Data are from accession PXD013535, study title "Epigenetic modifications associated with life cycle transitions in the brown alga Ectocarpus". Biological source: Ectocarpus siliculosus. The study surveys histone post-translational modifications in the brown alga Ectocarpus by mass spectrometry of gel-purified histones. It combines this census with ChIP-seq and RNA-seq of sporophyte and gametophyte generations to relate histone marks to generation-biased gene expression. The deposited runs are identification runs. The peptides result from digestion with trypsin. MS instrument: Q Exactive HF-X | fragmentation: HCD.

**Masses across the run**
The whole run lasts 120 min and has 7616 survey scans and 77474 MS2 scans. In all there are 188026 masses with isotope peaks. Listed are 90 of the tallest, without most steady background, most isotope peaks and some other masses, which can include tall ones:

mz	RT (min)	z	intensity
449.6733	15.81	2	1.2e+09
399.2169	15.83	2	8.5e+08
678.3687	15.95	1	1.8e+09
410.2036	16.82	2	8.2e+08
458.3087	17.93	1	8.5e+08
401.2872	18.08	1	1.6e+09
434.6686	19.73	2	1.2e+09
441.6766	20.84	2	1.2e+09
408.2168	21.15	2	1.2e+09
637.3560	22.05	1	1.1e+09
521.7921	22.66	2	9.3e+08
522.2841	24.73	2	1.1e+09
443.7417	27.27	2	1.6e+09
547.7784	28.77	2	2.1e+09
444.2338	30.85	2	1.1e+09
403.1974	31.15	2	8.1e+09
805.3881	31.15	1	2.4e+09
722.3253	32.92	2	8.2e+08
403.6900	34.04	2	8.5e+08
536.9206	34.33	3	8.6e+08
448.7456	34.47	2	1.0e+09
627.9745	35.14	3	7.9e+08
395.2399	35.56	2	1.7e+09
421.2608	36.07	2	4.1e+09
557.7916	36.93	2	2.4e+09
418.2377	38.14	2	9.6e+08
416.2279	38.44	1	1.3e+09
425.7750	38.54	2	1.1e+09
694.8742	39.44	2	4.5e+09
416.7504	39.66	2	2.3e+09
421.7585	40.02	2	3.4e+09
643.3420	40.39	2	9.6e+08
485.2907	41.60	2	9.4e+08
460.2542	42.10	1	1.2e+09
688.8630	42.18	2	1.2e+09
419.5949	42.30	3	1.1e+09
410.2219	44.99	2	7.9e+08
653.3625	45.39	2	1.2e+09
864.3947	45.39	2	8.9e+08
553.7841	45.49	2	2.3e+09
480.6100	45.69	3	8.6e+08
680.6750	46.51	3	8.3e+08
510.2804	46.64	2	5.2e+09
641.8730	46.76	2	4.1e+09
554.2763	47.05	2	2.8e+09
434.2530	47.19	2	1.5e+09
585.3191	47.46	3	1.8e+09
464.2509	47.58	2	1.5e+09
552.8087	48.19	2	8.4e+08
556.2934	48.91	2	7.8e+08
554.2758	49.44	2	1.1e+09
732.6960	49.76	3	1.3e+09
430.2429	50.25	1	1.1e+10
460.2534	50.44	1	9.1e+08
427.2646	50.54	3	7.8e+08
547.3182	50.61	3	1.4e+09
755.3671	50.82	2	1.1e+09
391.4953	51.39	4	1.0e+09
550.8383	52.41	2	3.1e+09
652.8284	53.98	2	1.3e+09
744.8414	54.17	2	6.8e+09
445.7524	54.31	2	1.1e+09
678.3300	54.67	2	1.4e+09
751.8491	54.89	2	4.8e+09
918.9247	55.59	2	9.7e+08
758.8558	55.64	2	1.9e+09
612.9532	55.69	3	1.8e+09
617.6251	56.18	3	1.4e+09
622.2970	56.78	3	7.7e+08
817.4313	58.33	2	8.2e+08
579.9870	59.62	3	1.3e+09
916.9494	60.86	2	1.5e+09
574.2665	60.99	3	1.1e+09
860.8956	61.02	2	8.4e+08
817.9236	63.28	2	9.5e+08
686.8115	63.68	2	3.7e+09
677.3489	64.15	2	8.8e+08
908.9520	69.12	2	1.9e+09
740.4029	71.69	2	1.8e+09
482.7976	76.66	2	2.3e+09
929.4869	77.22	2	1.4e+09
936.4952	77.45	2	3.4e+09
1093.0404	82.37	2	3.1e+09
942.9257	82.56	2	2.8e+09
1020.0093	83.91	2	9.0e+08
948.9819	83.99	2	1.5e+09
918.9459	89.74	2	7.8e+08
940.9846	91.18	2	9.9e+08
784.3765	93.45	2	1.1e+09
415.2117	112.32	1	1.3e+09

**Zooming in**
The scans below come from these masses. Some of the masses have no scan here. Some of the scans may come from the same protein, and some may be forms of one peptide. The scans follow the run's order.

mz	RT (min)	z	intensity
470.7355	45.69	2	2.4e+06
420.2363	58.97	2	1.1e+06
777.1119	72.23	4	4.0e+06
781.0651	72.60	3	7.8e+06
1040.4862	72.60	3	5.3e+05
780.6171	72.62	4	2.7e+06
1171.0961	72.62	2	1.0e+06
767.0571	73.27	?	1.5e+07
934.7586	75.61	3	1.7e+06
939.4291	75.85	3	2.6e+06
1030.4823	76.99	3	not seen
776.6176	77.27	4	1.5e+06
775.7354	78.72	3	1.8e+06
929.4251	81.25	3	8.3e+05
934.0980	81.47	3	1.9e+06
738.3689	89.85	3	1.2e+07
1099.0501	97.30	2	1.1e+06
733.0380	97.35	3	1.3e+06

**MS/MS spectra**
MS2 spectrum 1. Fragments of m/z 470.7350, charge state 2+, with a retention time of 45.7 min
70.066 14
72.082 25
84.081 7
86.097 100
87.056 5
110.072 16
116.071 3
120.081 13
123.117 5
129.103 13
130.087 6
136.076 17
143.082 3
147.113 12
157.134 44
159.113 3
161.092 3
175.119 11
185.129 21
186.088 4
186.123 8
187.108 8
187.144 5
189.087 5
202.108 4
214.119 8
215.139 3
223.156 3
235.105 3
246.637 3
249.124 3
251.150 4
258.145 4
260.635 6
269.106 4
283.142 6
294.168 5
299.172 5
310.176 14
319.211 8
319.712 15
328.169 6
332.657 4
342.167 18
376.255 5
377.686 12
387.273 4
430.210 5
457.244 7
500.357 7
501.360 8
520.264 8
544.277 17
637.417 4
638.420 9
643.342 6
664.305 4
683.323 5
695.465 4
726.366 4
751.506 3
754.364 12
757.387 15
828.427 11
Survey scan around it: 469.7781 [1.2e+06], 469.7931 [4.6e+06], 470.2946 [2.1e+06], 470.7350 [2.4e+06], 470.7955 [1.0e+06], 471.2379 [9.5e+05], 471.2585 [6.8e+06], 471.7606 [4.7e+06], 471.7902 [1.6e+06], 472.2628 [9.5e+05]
Interpreted peaks: nothing assigned
Likeliest peptide: no reliable match
Several fragments fit a peptide of similar m/z: LANVSFYK, 2+, precursor 471.26. Ions: y1 at 147.11, b2 at 185.13, b3 at 299.17, y2 at 310.18, y3 at 457.24, y4 at 544.28, y5 at 643.34, y6 at 757.39, y7 at 828.43

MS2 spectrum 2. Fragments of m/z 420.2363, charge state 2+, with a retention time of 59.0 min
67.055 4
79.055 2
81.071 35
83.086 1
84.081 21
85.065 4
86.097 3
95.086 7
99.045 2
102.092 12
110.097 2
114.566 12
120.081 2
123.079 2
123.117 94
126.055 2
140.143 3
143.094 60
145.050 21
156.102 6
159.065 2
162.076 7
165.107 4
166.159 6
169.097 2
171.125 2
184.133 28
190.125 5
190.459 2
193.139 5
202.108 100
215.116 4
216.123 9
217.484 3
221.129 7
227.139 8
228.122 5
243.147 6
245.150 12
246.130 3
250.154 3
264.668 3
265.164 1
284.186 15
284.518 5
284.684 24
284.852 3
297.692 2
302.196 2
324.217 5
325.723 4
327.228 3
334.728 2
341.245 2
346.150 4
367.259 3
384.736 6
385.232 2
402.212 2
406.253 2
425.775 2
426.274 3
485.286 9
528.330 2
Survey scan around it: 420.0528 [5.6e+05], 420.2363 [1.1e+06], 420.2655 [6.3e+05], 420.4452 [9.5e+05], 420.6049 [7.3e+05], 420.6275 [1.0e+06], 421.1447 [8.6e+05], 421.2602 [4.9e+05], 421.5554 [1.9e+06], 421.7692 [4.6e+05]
Interpreted peaks: nothing assigned
Likeliest peptide: none found

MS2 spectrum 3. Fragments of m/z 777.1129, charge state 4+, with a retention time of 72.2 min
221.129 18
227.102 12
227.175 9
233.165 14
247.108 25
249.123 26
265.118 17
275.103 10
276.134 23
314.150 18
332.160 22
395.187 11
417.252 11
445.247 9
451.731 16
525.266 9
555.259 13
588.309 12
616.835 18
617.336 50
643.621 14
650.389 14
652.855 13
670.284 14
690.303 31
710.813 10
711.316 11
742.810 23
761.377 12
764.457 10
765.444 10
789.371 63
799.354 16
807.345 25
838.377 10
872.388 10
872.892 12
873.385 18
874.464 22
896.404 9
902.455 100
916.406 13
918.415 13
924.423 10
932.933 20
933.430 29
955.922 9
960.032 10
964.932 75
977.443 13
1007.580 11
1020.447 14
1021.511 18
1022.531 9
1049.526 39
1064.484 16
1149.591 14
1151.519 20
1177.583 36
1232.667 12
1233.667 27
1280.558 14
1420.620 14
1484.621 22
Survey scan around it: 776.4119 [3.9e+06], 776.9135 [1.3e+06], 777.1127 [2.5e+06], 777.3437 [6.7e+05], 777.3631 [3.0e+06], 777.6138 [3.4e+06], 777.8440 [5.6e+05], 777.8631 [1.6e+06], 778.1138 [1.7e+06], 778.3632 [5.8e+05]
Interpreted peaks: y4 at 555.26, y5 +D at 670.28, y6 +H at 807.35, y8 +GI at 977.44, y9 +S at 1064.48, y10 +S at 1151.52, y11 +E at 1280.56, y13 +GM[+15.9949] at 1484.62, y13²⁺ at 742.81, y14²⁺ +I at 799.35, y15²⁺ +F at 872.89, y16²⁺ +S at 916.41, y17²⁺ +P at 964.93, y17³⁺ at 643.62, b5 at 690.30, b6 +V at 789.37, b6²⁺ at 395.19, b7 +L at 902.46, b7²⁺ at 451.73, b8 +F at 1049.53, b8²⁺ at 525.27, b9 +Q at 1177.58, y13-CH4SO at 1420.62, y13-CH4SO²⁺ at 710.81, y17-CH4SO²⁺ at 932.93, y17-H2O²⁺ at 955.92, y18-NH3²⁺ at 1020.45, a6 at 761.38, a7 at 874.46, a9 at 1149.59, int(TF-CO) at 221.13, int(PE) at 227.10, int(TF) at 249.12, int(FQ) at 276.13, int(PSF-H2O) at 314.15, int(PSF) at 332.16, int(PSFI) at 445.25, y13-CH4SO²⁺ iso1 at 711.32, y17-CH4SO²⁺ iso1 at 933.43
Likeliest peptide: FRC[+57.0215]PEVLFQPSFIGM[+15.9949]ESSGIHDC[+57.0215]TFK
P(correct): 99%

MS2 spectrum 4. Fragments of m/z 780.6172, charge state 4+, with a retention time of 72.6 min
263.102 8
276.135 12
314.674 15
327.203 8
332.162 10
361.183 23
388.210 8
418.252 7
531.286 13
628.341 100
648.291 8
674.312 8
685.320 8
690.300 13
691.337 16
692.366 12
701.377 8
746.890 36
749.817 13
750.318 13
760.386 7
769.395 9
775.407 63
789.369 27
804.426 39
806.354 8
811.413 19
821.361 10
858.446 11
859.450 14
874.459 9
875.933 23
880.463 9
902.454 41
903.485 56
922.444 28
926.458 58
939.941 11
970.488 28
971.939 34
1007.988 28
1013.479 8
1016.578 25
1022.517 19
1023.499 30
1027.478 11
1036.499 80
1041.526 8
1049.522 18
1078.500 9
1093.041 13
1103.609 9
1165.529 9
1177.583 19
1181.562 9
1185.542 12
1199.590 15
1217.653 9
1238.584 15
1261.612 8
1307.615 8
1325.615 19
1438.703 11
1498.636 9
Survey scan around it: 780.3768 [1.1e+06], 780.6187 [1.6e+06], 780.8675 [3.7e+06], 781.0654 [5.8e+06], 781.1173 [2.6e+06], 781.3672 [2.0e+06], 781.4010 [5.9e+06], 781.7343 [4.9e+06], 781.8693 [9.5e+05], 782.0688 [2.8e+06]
Interpreted peaks: y6 at 821.36, y9 +SGI at 1078.50, y10 +S at 1165.53, y13 +GM[+15.9949]E at 1498.64, y13²⁺ at 749.82, y14²⁺ +I at 806.35, y17²⁺ +PSF at 971.94, y17³⁺ at 648.29, b5 at 690.30, b6 +V at 789.37, b7 +L at 902.45, b8 +F at 1049.52, b9 +Q at 1177.58, b13²⁺ at 811.41, y4-H2O²⁺ at 276.14, y17-CH4SO²⁺ at 939.94, a7 at 874.46, int(PSF) at 332.16, y13²⁺ iso1 at 750.32
Likeliest peptide: FRC[+57.0215]PEVLFQPSFIGM[+15.9949]ESSGIHDC[+71.0371]TFK
P(correct): 35%
Could also be: another sequence or form (confidence 65%)

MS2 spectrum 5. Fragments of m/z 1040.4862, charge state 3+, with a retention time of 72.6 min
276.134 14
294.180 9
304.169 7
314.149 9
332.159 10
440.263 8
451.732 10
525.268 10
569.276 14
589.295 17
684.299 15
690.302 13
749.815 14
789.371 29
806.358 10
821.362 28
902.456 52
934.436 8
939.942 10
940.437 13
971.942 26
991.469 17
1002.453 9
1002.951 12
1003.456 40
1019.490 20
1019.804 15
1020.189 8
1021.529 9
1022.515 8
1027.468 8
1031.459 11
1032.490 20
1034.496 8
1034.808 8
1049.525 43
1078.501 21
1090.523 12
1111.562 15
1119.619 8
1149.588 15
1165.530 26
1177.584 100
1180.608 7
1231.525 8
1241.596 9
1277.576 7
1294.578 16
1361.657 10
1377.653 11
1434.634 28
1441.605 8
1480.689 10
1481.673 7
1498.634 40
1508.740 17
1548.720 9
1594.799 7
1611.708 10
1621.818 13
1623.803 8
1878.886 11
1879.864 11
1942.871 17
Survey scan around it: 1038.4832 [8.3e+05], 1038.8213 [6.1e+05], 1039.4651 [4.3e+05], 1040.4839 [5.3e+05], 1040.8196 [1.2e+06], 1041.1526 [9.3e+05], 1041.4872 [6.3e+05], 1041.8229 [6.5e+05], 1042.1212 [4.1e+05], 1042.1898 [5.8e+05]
Against scan 3, this peptide measures about 14.01 Da heavier. Shared peaks include scan 3's b5, b6, b7, b7²⁺, b8, b8²⁺ and b9. Moved by the same mass: scan 3's y4 to 569.28, y5 to 684.30, y6 to 821.36, y8 to 991.47, y9 to 1078.50.
Interpreted peaks: y2 +FK at 294.18, y4 +C[+71.0371]T at 569.28, y5 +D at 684.30, y6 +H at 821.36, y7 +I at 934.44, y8 +G at 991.47, y9 +S at 1078.50, y10 +S at 1165.53, y11 +E at 1294.58, y12 +M[+15.9949] at 1441.61, y13 +G at 1498.63, y13²⁺ at 749.82, y14 +I at 1611.71, y14²⁺ at 806.36, y17 +PSF at 1942.87, y17²⁺ at 971.94, b5 at 690.30, b6 +V at 789.37, b7 +L at 902.46, b7²⁺ at 451.73, b8 +F at 1049.53, b8²⁺ at 525.27, b9 +Q at 1177.58, b9²⁺ at 589.30, b11 +PS at 1361.66, b12 +F at 1508.74, b13 +I at 1621.82, y4-H2O²⁺ at 276.13, y13-CH4SO at 1434.63, y17-CH4SO²⁺ at 939.94, y18-NH3²⁺ at 1027.47, b8-NH3 at 1032.49, a8 at 1021.53, a9 at 1149.59, precursor-H2O³⁺ at 1034.50, precursor-NH3³⁺ at 1034.81, int(PSF-H2O) at 314.15, int(PSF) at 332.16, y17-CH4SO²⁺ iso1 at 940.44
Likeliest peptide: FRC[+57.0215]PEVLFQPSFIGM[+15.9949]ESSGIHDC[+71.0371]TFK
P(correct): 75%
Could also be: another sequence or form (confidence 25%)

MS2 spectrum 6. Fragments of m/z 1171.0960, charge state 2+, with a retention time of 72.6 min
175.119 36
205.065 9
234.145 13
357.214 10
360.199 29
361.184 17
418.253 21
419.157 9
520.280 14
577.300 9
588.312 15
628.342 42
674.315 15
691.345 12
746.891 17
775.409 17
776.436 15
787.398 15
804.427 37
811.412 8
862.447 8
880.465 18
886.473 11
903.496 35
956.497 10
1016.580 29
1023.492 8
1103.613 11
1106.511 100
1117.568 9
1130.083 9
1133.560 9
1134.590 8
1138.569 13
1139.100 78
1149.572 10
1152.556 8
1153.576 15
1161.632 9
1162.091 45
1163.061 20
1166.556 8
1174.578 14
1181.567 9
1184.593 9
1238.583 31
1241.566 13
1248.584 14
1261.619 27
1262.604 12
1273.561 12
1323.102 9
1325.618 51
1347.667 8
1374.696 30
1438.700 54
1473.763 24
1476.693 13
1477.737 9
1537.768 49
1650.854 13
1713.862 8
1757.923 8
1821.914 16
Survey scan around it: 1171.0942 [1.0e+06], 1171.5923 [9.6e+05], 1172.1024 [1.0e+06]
Interpreted peaks: y1 +R at 175.12, y3 +GE at 361.18, y6 +PGI at 628.34, y7 +F at 775.41, y9 +TM[+15.9949] at 1023.49, y11 +GT at 1181.57, y12 +G at 1238.58, y13 +S at 1325.62, y14 +L at 1438.70, y15 +V at 1537.77, y16 +I at 1650.85, y18 +GN at 1821.91, b3 +KDL at 357.21, b4 +Y at 520.28, b5 +G at 577.30, b6 +N at 691.35, b7 +I at 804.43, b8 +V at 903.50, b9 +L at 1016.58, b10 +S at 1103.61, b16 at 1713.86, y11-CH4SO at 1117.57, y13-CH4SO at 1261.62, y14-CH4SO at 1374.70, y15-CH4SO at 1473.76, y18-CH4SO at 1757.92, b6-NH3 at 674.32, b7-NH3 at 787.40, b8-NH3 at 886.47, a7 at 776.44, precursor-CH4SO²⁺ at 1139.10, precursor-H2O²⁺ at 1162.09
Likeliest peptide: KDLYGNIVLSGGTTM[+15.9949]FPGIGER
P(correct): 99%

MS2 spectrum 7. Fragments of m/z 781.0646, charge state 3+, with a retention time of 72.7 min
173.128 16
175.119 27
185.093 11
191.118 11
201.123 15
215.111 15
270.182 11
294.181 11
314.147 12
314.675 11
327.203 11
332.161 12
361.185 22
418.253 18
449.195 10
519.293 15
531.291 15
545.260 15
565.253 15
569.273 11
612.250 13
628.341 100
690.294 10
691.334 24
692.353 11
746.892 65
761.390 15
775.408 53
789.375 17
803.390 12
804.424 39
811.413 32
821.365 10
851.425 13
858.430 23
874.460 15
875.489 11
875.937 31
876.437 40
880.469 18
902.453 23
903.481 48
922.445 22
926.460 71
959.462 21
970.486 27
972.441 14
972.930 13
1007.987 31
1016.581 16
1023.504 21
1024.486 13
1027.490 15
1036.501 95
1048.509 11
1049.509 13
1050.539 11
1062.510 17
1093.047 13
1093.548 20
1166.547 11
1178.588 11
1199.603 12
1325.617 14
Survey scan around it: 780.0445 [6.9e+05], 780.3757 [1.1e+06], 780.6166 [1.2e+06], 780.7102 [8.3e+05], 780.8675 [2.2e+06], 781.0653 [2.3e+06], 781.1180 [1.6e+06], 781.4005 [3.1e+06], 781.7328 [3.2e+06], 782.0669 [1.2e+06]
The same neutral mass as scan 6, at another charge and at about the same time. The peaks in common include that scan's b8, b9, y1, y3, y6, y7, y9 and y13.
Interpreted peaks: y1 +R at 175.12, y3 +GE at 361.19, y5 +GI at 531.29, y6 +P at 628.34, y6²⁺ at 314.68, y7 +F at 775.41, y8 +M[+15.9949] at 922.45, y9 +T at 1023.50, y13 at 1325.62, b6 at 691.33, b7 +I at 804.42, b8 +V at 903.48, b9 +L at 1016.58, y18-H2O²⁺ at 902.45, int(NIV) at 327.20
Likeliest peptide: KDLYGNIVLSGGTTM[+15.9949]FPGIGER
P(correct): 99%

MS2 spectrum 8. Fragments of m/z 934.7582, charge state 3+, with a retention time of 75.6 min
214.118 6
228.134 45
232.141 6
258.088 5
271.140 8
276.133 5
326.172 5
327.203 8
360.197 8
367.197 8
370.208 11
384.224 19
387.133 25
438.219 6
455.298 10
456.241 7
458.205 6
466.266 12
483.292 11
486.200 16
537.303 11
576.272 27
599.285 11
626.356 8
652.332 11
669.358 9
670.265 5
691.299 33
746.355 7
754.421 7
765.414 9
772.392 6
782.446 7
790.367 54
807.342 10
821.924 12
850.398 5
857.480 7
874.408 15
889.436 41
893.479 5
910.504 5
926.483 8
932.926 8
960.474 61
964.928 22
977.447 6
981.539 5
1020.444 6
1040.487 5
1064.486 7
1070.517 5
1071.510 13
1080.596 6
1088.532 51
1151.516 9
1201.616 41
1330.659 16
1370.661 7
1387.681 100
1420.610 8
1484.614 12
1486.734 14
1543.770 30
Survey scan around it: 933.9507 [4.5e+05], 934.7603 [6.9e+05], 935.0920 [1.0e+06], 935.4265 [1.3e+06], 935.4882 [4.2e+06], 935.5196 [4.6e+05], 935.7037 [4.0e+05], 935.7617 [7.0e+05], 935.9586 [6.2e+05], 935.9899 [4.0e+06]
Compared with scan 3, the neutral mass is about 303.17 Da lighter. The peaks in common include scan 3's y6, y8, y9, y10, y13 and y17²⁺. Moved by the same mass: scan 3's b5 to 387.13 (b3 here), b6 to 486.20 (b4 here), b7 to 599.29 (b5 here), b8 to 746.36 (b6 here), b9 to 874.41 (b7 here).
Interpreted peaks: y6 at 807.34, y8 +GI at 977.45, y9 +S at 1064.49, y10 +S at 1151.52, y13 +GM[+15.9949]E at 1484.61, y17²⁺ at 964.93, b2 +C[+57.0215]P at 258.09, b3 +E at 387.13, b4 +V at 486.20, b5 +L at 599.29, b6 +F at 746.36, b7 +Q at 874.41, y13-CH4SO at 1420.61, y17-CH4SO²⁺ at 932.93, y18-NH3²⁺ at 1020.44, b9-H2O at 1040.49, a4 at 458.21
Likeliest peptide: C[+57.0215]PEVLFQPSFIGM[+15.9949]ESSGIHDC[+57.0215]TFK
P(correct): 90%
Likely co-fragmented peptide: LNVGVGELQAVVDSEQGR, 2+, precursor 935.49. Ions: b2 at 228.13, y2 at 232.14, b3 at 327.20, y3 at 360.20, b4 at 384.22, b5 at 483.29, y5 at 576.27, b7 at 669.36, y6 at 691.30, y7 at 790.37, y8 at 889.44, b9 at 910.50, y9 at 960.47, b10 at 981.54, b11 at 1080.60, y10 at 1088.53, y11 at 1201.62, y12 at 1330.66, y13 at 1387.68, y15 at 1543.77

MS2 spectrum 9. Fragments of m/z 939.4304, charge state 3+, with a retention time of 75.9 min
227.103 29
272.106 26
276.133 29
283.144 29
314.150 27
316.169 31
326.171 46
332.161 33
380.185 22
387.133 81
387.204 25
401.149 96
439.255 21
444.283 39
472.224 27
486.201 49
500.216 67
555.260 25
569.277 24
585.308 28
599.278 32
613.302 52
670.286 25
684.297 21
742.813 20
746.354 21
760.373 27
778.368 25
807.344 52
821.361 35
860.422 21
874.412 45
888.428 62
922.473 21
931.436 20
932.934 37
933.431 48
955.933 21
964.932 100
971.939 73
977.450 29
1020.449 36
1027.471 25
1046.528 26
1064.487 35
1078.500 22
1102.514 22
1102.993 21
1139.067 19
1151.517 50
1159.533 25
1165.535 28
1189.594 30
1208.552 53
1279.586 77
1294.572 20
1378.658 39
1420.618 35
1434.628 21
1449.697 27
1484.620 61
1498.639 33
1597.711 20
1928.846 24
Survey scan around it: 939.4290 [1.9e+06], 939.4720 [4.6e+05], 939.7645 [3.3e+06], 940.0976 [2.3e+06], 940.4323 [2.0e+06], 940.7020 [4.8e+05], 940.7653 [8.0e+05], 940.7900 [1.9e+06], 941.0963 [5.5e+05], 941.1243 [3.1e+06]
Relative to scan 8, the neutral mass is about 14.02 Da heavier. The peaks in common include that scan's y6, y8, y9, y10, y13 and y17²⁺. Moved by the same mass: that scan's b2 to 272.11, b3 to 401.15, b4 to 500.22, b5 to 613.30, b6 to 760.37.
Interpreted peaks: y4 at 555.26, y5 +D at 670.29, y6 +H at 807.34, y8 +GI at 977.45, y9 +S at 1064.49, y10 +S at 1151.52, y13 +GM[+15.9949]E at 1484.62, y13²⁺ at 742.81, y14 +I at 1597.71, y17 +PSF at 1928.85, y17²⁺ at 964.93, y21²⁺ at 1208.55, b2 +C[+71.0371]P at 272.11, b3 +E at 401.15, b4 +V at 500.22, b5 +L at 613.30, b6 +F at 760.37, b7 +Q at 888.43, y13-CH4SO at 1420.62, y17-CH4SO²⁺ at 932.93, y17-H2O²⁺ at 955.93, y18-NH3²⁺ at 1020.45, a4 at 472.22, a5 at 585.31, precursor-H2O³⁺ at 933.43, int(PE) at 227.10, int(FQ) at 276.13, int(PSF-H2O) at 314.15, int(PEV) at 326.17, int(PSF) at 332.16, int(PEVL) at 439.26
Likeliest peptide: C[+71.0371]PEVLFQPSFIGM[+15.9949]ESSGIHDC[+57.0215]TFK
P(correct): 75%
Could also be: another sequence or form (confidence 25%)

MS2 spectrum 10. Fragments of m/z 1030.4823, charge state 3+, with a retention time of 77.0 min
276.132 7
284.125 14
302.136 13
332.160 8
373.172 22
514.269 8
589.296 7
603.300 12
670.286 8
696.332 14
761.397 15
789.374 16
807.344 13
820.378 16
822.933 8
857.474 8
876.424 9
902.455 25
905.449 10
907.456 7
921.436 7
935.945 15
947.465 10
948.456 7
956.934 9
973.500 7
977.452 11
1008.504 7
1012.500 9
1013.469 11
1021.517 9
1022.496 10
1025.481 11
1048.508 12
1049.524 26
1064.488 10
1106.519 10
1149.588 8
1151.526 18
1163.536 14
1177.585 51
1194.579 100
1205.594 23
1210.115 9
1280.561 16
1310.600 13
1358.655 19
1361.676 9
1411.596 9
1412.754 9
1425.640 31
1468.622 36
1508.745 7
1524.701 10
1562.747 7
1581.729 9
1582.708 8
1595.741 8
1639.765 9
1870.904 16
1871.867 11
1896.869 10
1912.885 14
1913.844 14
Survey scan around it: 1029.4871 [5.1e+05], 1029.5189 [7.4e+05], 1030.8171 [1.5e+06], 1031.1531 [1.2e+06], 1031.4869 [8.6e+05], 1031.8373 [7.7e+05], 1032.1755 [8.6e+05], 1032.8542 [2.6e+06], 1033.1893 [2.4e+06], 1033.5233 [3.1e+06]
Relative to scan 3, this peptide measures about 16.00 Da lighter. The peaks in common include scan 3's b8, b9, y5, y6, y8, y9, y10 and y11. Moved by the same mass, divided by the ion's charge: scan 3's y13 to 1468.62, y17²⁺ to 956.93.
Interpreted peaks: y5 at 670.29, y6 +H at 807.34, y8 +GI at 977.45, y9 +S at 1064.49, y10 +S at 1151.53, y11 +E at 1280.56, y12 +M at 1411.60, y13 +G at 1468.62, y14 +I at 1581.73, y17 +PSF at 1912.89, y17²⁺ at 956.93, b6 at 789.37, b7 +L at 902.46, b8 +F at 1049.52, b9 +Q at 1177.59, b9²⁺ at 589.30, b11 +PS at 1361.68, b12 +F at 1508.75, b15²⁺ +IGM at 905.45, b17²⁺ +ES at 1013.47, a9 at 1149.59, int(PSF) at 332.16
Likeliest peptide: FRC[+57.0215]PEVLFQPSFIGMESSGIHDC[+57.0215]TFK
P(correct): 99%

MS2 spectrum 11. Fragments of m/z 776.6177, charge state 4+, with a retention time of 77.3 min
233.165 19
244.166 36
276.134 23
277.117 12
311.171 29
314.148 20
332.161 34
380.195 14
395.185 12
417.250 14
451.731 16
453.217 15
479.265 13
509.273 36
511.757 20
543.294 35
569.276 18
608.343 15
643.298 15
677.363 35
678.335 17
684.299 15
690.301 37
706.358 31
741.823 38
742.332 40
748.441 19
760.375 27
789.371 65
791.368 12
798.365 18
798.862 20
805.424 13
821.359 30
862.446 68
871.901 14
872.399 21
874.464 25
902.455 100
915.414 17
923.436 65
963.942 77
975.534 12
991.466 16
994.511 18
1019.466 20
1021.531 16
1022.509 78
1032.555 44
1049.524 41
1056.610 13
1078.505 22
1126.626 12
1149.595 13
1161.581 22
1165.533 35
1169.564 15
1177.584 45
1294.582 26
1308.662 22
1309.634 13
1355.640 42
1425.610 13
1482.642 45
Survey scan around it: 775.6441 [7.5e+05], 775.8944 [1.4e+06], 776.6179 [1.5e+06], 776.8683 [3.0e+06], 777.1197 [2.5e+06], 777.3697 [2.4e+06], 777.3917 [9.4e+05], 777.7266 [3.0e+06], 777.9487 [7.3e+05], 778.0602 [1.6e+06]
Compared with scan 10, the neutral mass is about 14.02 Da heavier. The peaks in common include scan 10's b6, b7, b8 and b9. Moved by the same mass: scan 10's y5 to 684.30, y6 to 821.36, y8 to 991.47, y9 to 1078.51, y10 to 1165.53.
Interpreted peaks: y4 at 569.28, y5 +D at 684.30, y6 +H at 821.36, y8 +GI at 991.47, y9 +S at 1078.51, y10 +S at 1165.53, y11 +E at 1294.58, y12 +M at 1425.61, y13 +G at 1482.64, y13²⁺ at 741.82, y14²⁺ +I at 798.37, y15²⁺ +F at 871.90, y16²⁺ +S at 915.41, y17²⁺ +P at 963.94, b5 at 690.30, b6 +V at 789.37, b6²⁺ at 395.19, b7 +L at 902.46, b7²⁺ at 451.73, b8 +F at 1049.52, b9 +Q at 1177.58, y4-H2O²⁺ at 276.13, y18-NH3²⁺ at 1019.47, a7 at 874.46, a8 at 1021.53, a9 at 1149.60, int(PSF-H2O) at 314.15, int(PSF) at 332.16, y14²⁺ iso1 at 798.86, y15²⁺ iso1 at 872.40
Likeliest peptide: FRC[+57.0215]PEVLFQPSFIGMESSGIHDC[+71.0371]TFK
P(correct): 70%
Could also be: another sequence or form (confidence 30%)

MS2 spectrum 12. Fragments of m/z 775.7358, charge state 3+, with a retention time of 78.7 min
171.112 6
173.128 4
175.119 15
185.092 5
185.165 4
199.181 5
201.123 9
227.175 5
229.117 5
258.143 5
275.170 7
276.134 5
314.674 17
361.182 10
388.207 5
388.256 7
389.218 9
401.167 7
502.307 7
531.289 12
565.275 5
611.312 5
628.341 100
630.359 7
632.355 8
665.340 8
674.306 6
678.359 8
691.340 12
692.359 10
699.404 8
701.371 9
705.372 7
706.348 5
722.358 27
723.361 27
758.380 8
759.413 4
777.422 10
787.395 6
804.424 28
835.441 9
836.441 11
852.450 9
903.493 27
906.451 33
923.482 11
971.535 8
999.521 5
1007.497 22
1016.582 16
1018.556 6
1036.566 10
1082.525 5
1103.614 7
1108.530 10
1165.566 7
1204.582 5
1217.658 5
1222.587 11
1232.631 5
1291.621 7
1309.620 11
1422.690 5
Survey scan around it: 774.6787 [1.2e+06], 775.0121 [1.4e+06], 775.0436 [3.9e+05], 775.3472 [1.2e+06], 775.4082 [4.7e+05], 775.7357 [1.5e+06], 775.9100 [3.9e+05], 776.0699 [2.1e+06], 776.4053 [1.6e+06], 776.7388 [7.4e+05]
Relative to scan 7, this peptide measures about 15.99 Da lighter. Recurring here: that scan's b7, b8, b9, y1, y3, y5, y6 and y6²⁺. Moved by the same mass: that scan's y8 to 906.45, y9 to 1007.50, y13 to 1309.62.
Interpreted peaks: y1 +R at 175.12, y3 +GE at 361.18, y5 +GI at 531.29, y6 +P at 628.34, y6²⁺ at 314.67, y7²⁺ +F at 388.21, y8 +M at 906.45, y9 +T at 1007.50, y11 +GT at 1165.57, y12 +G at 1222.59, y13 +S at 1309.62, y14 +L at 1422.69, b6 at 691.34, b7 +I at 804.42, b8 +V at 903.49, b9 +L at 1016.58, b10 +S at 1103.61, b12 +GG at 1217.66, y6-NH3 at 611.31, y7-NH3 at 758.38, y12-H2O at 1204.58, y13-H2O at 1291.62, b6-NH3 at 674.31, b7-NH3 at 787.40, b14-H2O²⁺ at 701.37, int(GI) at 171.11, int(LS-CO) at 173.13, int(LS) at 201.12, int(DL) at 229.12, int(LSG) at 258.14
Likeliest peptide: KDLYGNIVLSGGTTMFPGIGER
P(correct): 99%

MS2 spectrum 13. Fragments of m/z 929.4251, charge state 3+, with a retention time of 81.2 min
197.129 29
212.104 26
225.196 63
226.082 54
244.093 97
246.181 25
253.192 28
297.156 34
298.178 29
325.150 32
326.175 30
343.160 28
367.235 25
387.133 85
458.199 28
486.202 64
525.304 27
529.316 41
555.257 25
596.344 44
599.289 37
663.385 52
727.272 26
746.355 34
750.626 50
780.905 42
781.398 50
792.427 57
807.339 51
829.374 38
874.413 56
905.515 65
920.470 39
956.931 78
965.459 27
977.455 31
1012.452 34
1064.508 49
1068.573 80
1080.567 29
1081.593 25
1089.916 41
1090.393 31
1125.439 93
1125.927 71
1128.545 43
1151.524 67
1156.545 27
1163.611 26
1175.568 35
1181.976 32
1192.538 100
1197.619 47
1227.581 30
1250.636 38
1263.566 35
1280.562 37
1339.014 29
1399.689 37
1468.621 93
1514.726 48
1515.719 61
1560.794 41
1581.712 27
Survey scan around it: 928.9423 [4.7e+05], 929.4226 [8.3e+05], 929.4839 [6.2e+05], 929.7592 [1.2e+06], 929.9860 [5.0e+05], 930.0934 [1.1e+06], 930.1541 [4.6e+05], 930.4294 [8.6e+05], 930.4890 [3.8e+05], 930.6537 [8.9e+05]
Compared with scan 8, the neutral mass is about 16.00 Da lighter. Shared peaks include that scan's b3, b4, b5, b6, b7, y6, y8 and y10. Shifted by that mass, divided by the ion's charge: that scan's y13 to 1468.62, y17²⁺ to 956.93.
Interpreted peaks: y4 at 555.26, y6 +HD at 807.34, y8 +GI at 977.46, y10 +SS at 1151.52, y11 +E at 1280.56, y13 +GM at 1468.62, y14 +I at 1581.71, y17²⁺ +PSF at 956.93, b3 +C[+57.0215]PE at 387.13, b4 +V at 486.20, b5 +L at 599.29, b6 +F at 746.36, b7 +Q at 874.41, y18-NH3²⁺ at 1012.45
Likeliest peptide: C[+57.0215]PEVLFQPSFIGMESSGIHDC[+57.0215]TFK
P(correct): 99%

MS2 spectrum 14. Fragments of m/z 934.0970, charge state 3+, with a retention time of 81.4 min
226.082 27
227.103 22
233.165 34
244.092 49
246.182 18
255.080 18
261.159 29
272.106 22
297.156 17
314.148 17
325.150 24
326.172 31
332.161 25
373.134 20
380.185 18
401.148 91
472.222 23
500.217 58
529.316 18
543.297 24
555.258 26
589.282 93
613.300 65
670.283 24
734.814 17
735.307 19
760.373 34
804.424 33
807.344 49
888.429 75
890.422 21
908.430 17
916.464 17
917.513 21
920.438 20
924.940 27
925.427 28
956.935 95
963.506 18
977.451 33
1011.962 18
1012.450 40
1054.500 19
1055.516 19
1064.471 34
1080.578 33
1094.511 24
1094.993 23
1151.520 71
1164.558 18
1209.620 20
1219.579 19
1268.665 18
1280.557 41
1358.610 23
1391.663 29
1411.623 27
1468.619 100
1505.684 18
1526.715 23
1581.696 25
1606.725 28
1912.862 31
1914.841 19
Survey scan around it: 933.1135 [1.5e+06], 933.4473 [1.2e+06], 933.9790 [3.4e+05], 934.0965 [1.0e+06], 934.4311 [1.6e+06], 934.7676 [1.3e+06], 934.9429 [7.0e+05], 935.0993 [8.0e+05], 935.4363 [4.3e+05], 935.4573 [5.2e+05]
Against scan 13, this peptide measures about 14.02 Da heavier. Recurring here: scan 13's y4, y6, y8, y10, y11, y13, y14 and y17²⁺. Moved by the same mass: that scan's b3 to 401.15, b4 to 500.22, b5 to 613.30, b6 to 760.37, b7 to 888.43.
Interpreted peaks: y4 at 555.26, y5 +D at 670.28, y6 +H at 807.34, y7 +I at 920.44, y8 +G at 977.45, y9 +S at 1064.47, y10 +S at 1151.52, y11 +E at 1280.56, y13 +GM at 1468.62, y13²⁺ at 734.81, y14 +I at 1581.70, y17 +PSF at 1912.86, y17²⁺ at 956.94, y19²⁺ +FQ at 1094.51, b2 +C[+71.0371]P at 272.11, b3 +E at 401.15, b4 +V at 500.22, b5 +L at 613.30, b6 +F at 760.37, b7 +Q at 888.43, b10 +PSF at 1219.58, y18-H2O²⁺ at 1011.96, y18-NH3²⁺ at 1012.45, b9-H2O at 1054.50, a4 at 472.22, int(PE) at 227.10, int(LF-CO) at 233.17, int(LF) at 261.16, int(PSF-H2O) at 314.15, int(PEV) at 326.17, int(PSF) at 332.16
Likeliest peptide: C[+71.0371]PEVLFQPSFIGMESSGIHDC[+57.0215]TFK
P(correct): 75%
Could also be: another sequence or form (confidence 25%)

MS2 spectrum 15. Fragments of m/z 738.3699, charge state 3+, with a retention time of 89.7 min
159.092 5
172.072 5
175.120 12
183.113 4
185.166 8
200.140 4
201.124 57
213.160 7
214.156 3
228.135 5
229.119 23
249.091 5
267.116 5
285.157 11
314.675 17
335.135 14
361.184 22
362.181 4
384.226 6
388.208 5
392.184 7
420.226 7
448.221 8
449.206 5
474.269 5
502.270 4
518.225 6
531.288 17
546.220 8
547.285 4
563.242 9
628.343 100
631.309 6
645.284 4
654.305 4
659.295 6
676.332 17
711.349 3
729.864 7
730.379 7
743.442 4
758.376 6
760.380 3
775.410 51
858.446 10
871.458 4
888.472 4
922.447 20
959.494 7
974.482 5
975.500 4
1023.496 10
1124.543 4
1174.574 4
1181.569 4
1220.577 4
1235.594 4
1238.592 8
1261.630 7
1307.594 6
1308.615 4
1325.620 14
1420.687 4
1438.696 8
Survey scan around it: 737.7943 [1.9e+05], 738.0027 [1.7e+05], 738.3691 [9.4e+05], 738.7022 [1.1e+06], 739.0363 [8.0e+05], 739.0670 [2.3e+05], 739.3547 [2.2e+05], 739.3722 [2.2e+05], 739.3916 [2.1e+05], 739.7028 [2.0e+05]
Relative to scan 7, the neutral mass is about 128.08 Da lighter. Recurring here: that scan's y1, y3, y5, y6, y6²⁺, y8, y9 and y13. Shifted by that mass: scan 7's b6 to 563.24 (b5 here), b7 to 676.33 (b6 here), b8 to 775.41 (b7 here).
Interpreted peaks: y1 +R at 175.12, y3 +GE at 361.18, y4 +I at 474.27, y5 +G at 531.29, y6 +P at 628.34, y6²⁺ at 314.68, y7²⁺ +F at 388.21, y8 +M[+15.9949] at 922.45, y9 +T at 1023.50, y10 +T at 1124.54, y11 +G at 1181.57, y12 +G at 1238.59, y13 +S at 1325.62, b2 +DL at 229.12, b3 +Y at 392.18, b4 +G at 449.21, b5 +N at 563.24, b6 +I at 676.33, b7 +V at 775.41, b8 +L at 888.47, b14 at 1438.70, y8-CH4SO at 858.45, y9-CH4SO at 959.49, y12-H2O at 1220.58, y13-CH4SO at 1261.63, y13-H2O at 1307.59, y13-H2O²⁺ at 654.31, y14-NH3²⁺ at 711.35, y15-H2O²⁺ at 760.38, b5-NH3 at 546.22, b7-NH3 at 758.38, b8-NH3 at 871.46, b14-H2O at 1420.69, a2 at 201.12, int(GN) at 172.07, int(IV-CO) at 185.17, int(NI-CO) at 200.14, int(IV) at 213.16, int(NI) at 228.14, int(TM[+15.9949]) at 249.09, int(GNI) at 285.16, int(YGN) at 335.14, int(GNIV) at 384.23, int(LYGN) at 448.22
Likeliest peptide: DLYGNIVLSGGTTM[+15.9949]FPGIGER
P(correct): 99%

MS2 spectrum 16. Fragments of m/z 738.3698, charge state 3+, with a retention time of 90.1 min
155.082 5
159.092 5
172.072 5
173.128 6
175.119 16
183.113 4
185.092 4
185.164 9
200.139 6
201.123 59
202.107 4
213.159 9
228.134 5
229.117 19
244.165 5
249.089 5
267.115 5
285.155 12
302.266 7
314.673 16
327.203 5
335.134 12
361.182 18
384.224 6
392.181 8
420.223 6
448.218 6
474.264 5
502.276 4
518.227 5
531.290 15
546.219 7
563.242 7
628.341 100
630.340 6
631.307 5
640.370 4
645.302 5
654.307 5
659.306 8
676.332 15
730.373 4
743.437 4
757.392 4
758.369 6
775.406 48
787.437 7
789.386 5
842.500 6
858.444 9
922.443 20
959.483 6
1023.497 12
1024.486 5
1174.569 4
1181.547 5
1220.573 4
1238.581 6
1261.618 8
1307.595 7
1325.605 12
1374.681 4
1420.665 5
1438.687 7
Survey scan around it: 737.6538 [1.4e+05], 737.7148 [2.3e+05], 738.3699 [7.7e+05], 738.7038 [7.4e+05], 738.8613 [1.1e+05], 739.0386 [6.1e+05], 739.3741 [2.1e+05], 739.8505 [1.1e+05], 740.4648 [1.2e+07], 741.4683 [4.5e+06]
Same precursor as scan 15 and at about the same time. The peaks in common include that scan's y5, y6, y6²⁺, y8, y9, y11, y12 and y13.
Interpreted peaks: y1 +R at 175.12, y3 +GE at 361.18, y4 +I at 474.26, y5 +G at 531.29, y6 +P at 628.34, y6²⁺ at 314.67, y8 +M[+15.9949]F at 922.44, y9 +T at 1023.50, y11 +GT at 1181.55, y12 +G at 1238.58, y13 +S at 1325.61, b2 +DL at 229.12, b3 +Y at 392.18, b5 +GN at 563.24, b6 +I at 676.33, b7 +V at 775.41, b14 at 1438.69, y8-CH4SO at 858.44, y12-H2O at 1220.57, y13-CH4SO at 1261.62, y13-H2O at 1307.60, y13-H2O²⁺ at 654.31, b5-NH3 at 546.22, b6-NH3 at 659.31, b7-H2O at 757.39, b7-NH3 at 758.37, b14-CH4SO at 1374.68, b14-H2O at 1420.67, a2 at 201.12, int(PG) at 155.08, int(GN) at 172.07, int(IV-CO) at 185.16, int(NI-CO) at 200.14, int(IV) at 213.16, int(NI) at 228.13, int(TM[+15.9949]) at 249.09, int(GNI) at 285.16, int(NIV) at 327.20, int(YGN) at 335.13, int(GNIV) at 384.22, int(LYGN) at 448.22
Likeliest peptide: DLYGNIVLSGGTTM[+15.9949]FPGIGER
P(correct): 99%

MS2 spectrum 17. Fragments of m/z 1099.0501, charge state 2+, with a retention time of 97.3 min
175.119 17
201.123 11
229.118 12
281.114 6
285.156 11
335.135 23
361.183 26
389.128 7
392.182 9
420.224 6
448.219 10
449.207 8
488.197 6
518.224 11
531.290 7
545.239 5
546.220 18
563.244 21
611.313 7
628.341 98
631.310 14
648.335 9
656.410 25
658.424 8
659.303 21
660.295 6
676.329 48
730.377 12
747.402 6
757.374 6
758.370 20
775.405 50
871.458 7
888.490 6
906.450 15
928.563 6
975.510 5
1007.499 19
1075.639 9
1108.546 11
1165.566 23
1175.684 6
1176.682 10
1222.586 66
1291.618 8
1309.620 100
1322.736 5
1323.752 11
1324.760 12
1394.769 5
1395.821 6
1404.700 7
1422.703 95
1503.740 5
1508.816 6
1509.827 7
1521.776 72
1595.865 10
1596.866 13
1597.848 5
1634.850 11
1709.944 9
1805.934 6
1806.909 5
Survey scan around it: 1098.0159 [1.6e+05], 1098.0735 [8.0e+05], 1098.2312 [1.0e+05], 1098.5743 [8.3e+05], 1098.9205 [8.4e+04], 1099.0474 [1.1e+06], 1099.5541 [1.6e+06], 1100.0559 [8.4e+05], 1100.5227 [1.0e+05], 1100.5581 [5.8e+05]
Against scan 16, the neutral mass is about 16.00 Da lighter. Recurring here: scan 16's b3, b5, b6, b7, y1, y3, y5 and y6. Moved by the same mass: that scan's b14 to 1422.70, y8 to 906.45, y9 to 1007.50, y11 to 1165.57, y12 to 1222.59.
Interpreted peaks: y1 +R at 175.12, y3 +GE at 361.18, y5 +GI at 531.29, y6 +P at 628.34, y8 +MF at 906.45, y9 +T at 1007.50, y10 +T at 1108.55, y11 +G at 1165.57, y12 +G at 1222.59, y13 +S at 1309.62, y15 +VL at 1521.78, y16 +I at 1634.85, y18 +GN at 1805.93, b2 +DL at 229.12, b3 +Y at 392.18, b4 +G at 449.21, b5 +N at 563.24, b6 +I at 676.33, b7 +V at 775.41, b8 +L at 888.49, b9 +S at 975.51, b14 at 1422.70, y6-NH3 at 611.31, y13-H2O at 1291.62, b5-H2O at 545.24, b5-NH3 at 546.22, b6-NH3 at 659.30, b7-NH3 at 758.37, b8-NH3 at 871.46, b14-H2O at 1404.70, a2 at 201.12, a6 at 648.34, a7 at 747.40, int(GNI) at 285.16, int(YGN) at 335.14, int(LYGN) at 448.22
Likeliest peptide: DLYGNIVLSGGTTMFPGIGER
P(correct): 99%
Likely co-fragmented peptide: SGDEVLSNAFTFTAVPSAILR, 2+, precursor 1098.07. Ions: b4 at 389.13, b5 at 488.20, y6 at 656.41, y11 at 1175.68

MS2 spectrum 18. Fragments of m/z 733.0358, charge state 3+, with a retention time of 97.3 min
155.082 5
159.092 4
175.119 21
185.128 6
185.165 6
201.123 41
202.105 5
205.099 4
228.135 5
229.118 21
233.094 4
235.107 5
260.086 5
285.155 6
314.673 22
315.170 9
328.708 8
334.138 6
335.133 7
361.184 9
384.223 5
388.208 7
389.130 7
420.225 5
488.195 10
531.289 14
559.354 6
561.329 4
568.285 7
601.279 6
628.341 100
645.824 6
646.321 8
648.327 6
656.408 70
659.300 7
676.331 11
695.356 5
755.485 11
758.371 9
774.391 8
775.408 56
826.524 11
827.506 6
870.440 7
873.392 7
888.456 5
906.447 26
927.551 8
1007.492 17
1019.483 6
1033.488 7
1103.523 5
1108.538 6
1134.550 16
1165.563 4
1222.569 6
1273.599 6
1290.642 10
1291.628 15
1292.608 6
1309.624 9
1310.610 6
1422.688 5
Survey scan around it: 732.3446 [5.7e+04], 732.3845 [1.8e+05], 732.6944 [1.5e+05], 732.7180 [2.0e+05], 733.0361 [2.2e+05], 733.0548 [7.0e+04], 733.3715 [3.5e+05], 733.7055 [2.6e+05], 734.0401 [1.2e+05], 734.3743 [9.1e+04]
Same neutral mass as scan 17, in a different charge state and at about the same time. Shared peaks include that scan's y5, y6, y8, y9, y10, y11, y12 and y13.
Interpreted peaks: y1 +R at 175.12, y3 +GE at 361.18, y5 +GI at 531.29, y6 +P at 628.34, y6²⁺ at 314.67, y7²⁺ +F at 388.21, y8 +M at 906.45, y9 +T at 1007.49, y10 +T at 1108.54, y11 +G at 1165.56, y12 +G at 1222.57, y13 +S at 1309.62, b2 +DL at 229.12, b6 at 676.33, b7 +V at 775.41, b13 at 1291.63, b14 +M at 1422.69, y8-H2O at 888.46, y13-NH3 at 1292.61, y13-H2O²⁺ at 646.32, b6-NH3 at 659.30, b7-NH3 at 758.37, a2 at 201.12, int(PG) at 155.08, int(TM-CO) at 205.10, int(NI) at 228.14, int(TM) at 233.09, int(GNI) at 285.16, int(YGN) at 335.13, int(GNIV) at 384.22
Likeliest peptide: DLYGNIVLSGGTTMFPGIGER
P(correct): 99%
Likely co-fragmented peptide: SGDEVLSNAFTFTAVPSAILR, 3+, precursor 732.38. Ions: b3 at 260.09, b4 at 389.13, b5 at 488.20, y5 at 559.35, b6 at 601.28, y6 at 656.41, b9 at 873.39

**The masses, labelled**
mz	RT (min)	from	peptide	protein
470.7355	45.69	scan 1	unknown	-
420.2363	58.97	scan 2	unknown	-
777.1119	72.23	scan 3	FRC[+57.0215]PEVLFQPSFIGM[+15.9949]ESSGIHDC[+57.0215]TFK	ACT1
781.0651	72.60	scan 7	KDLYGNIVLSGGTTM[+15.9949]FPGIGER	ACT1
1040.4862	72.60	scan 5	FRC[+57.0215]PEVLFQPSFIGM[+15.9949]ESSGIHDC[+71.0371]TFK (uncertain)	ACT1, if the peptide is right
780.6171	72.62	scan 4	FRC[+57.0215]PEVLFQPSFIGM[+15.9949]ESSGIHDC[+71.0371]TFK (only a guess)	ACT1, if the peptide is right
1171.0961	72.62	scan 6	KDLYGNIVLSGGTTM[+15.9949]FPGIGER	ACT1
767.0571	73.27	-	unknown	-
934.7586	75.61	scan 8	C[+57.0215]PEVLFQPSFIGM[+15.9949]ESSGIHDC[+57.0215]TFK	ACT1
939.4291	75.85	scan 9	C[+71.0371]PEVLFQPSFIGM[+15.9949]ESSGIHDC[+57.0215]TFK (uncertain)	ACT1, if the peptide is right
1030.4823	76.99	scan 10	FRC[+57.0215]PEVLFQPSFIGMESSGIHDC[+57.0215]TFK	ACT1
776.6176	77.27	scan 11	FRC[+57.0215]PEVLFQPSFIGMESSGIHDC[+71.0371]TFK (uncertain)	ACT1, if the peptide is right
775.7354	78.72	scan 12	KDLYGNIVLSGGTTMFPGIGER	ACT1
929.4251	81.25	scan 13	C[+57.0215]PEVLFQPSFIGMESSGIHDC[+57.0215]TFK	ACT1
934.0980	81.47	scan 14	C[+71.0371]PEVLFQPSFIGMESSGIHDC[+57.0215]TFK (uncertain)	ACT1, if the peptide is right
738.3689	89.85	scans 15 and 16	DLYGNIVLSGGTTM[+15.9949]FPGIGER	ACT1
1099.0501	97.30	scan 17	DLYGNIVLSGGTTMFPGIGER	ACT1
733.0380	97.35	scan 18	DLYGNIVLSGGTTMFPGIGER	ACT1

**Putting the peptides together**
- Scans 3, 6, 7, 8, 10, 12, 13, 15, 16, 17 and 18: 4 peptides of Actin (ACT1, D7FQK6). These scans cover residues 256-281 and 292-313 of its 376 residues. Scans 4, 5, 9, 11 and 14 may belong here too.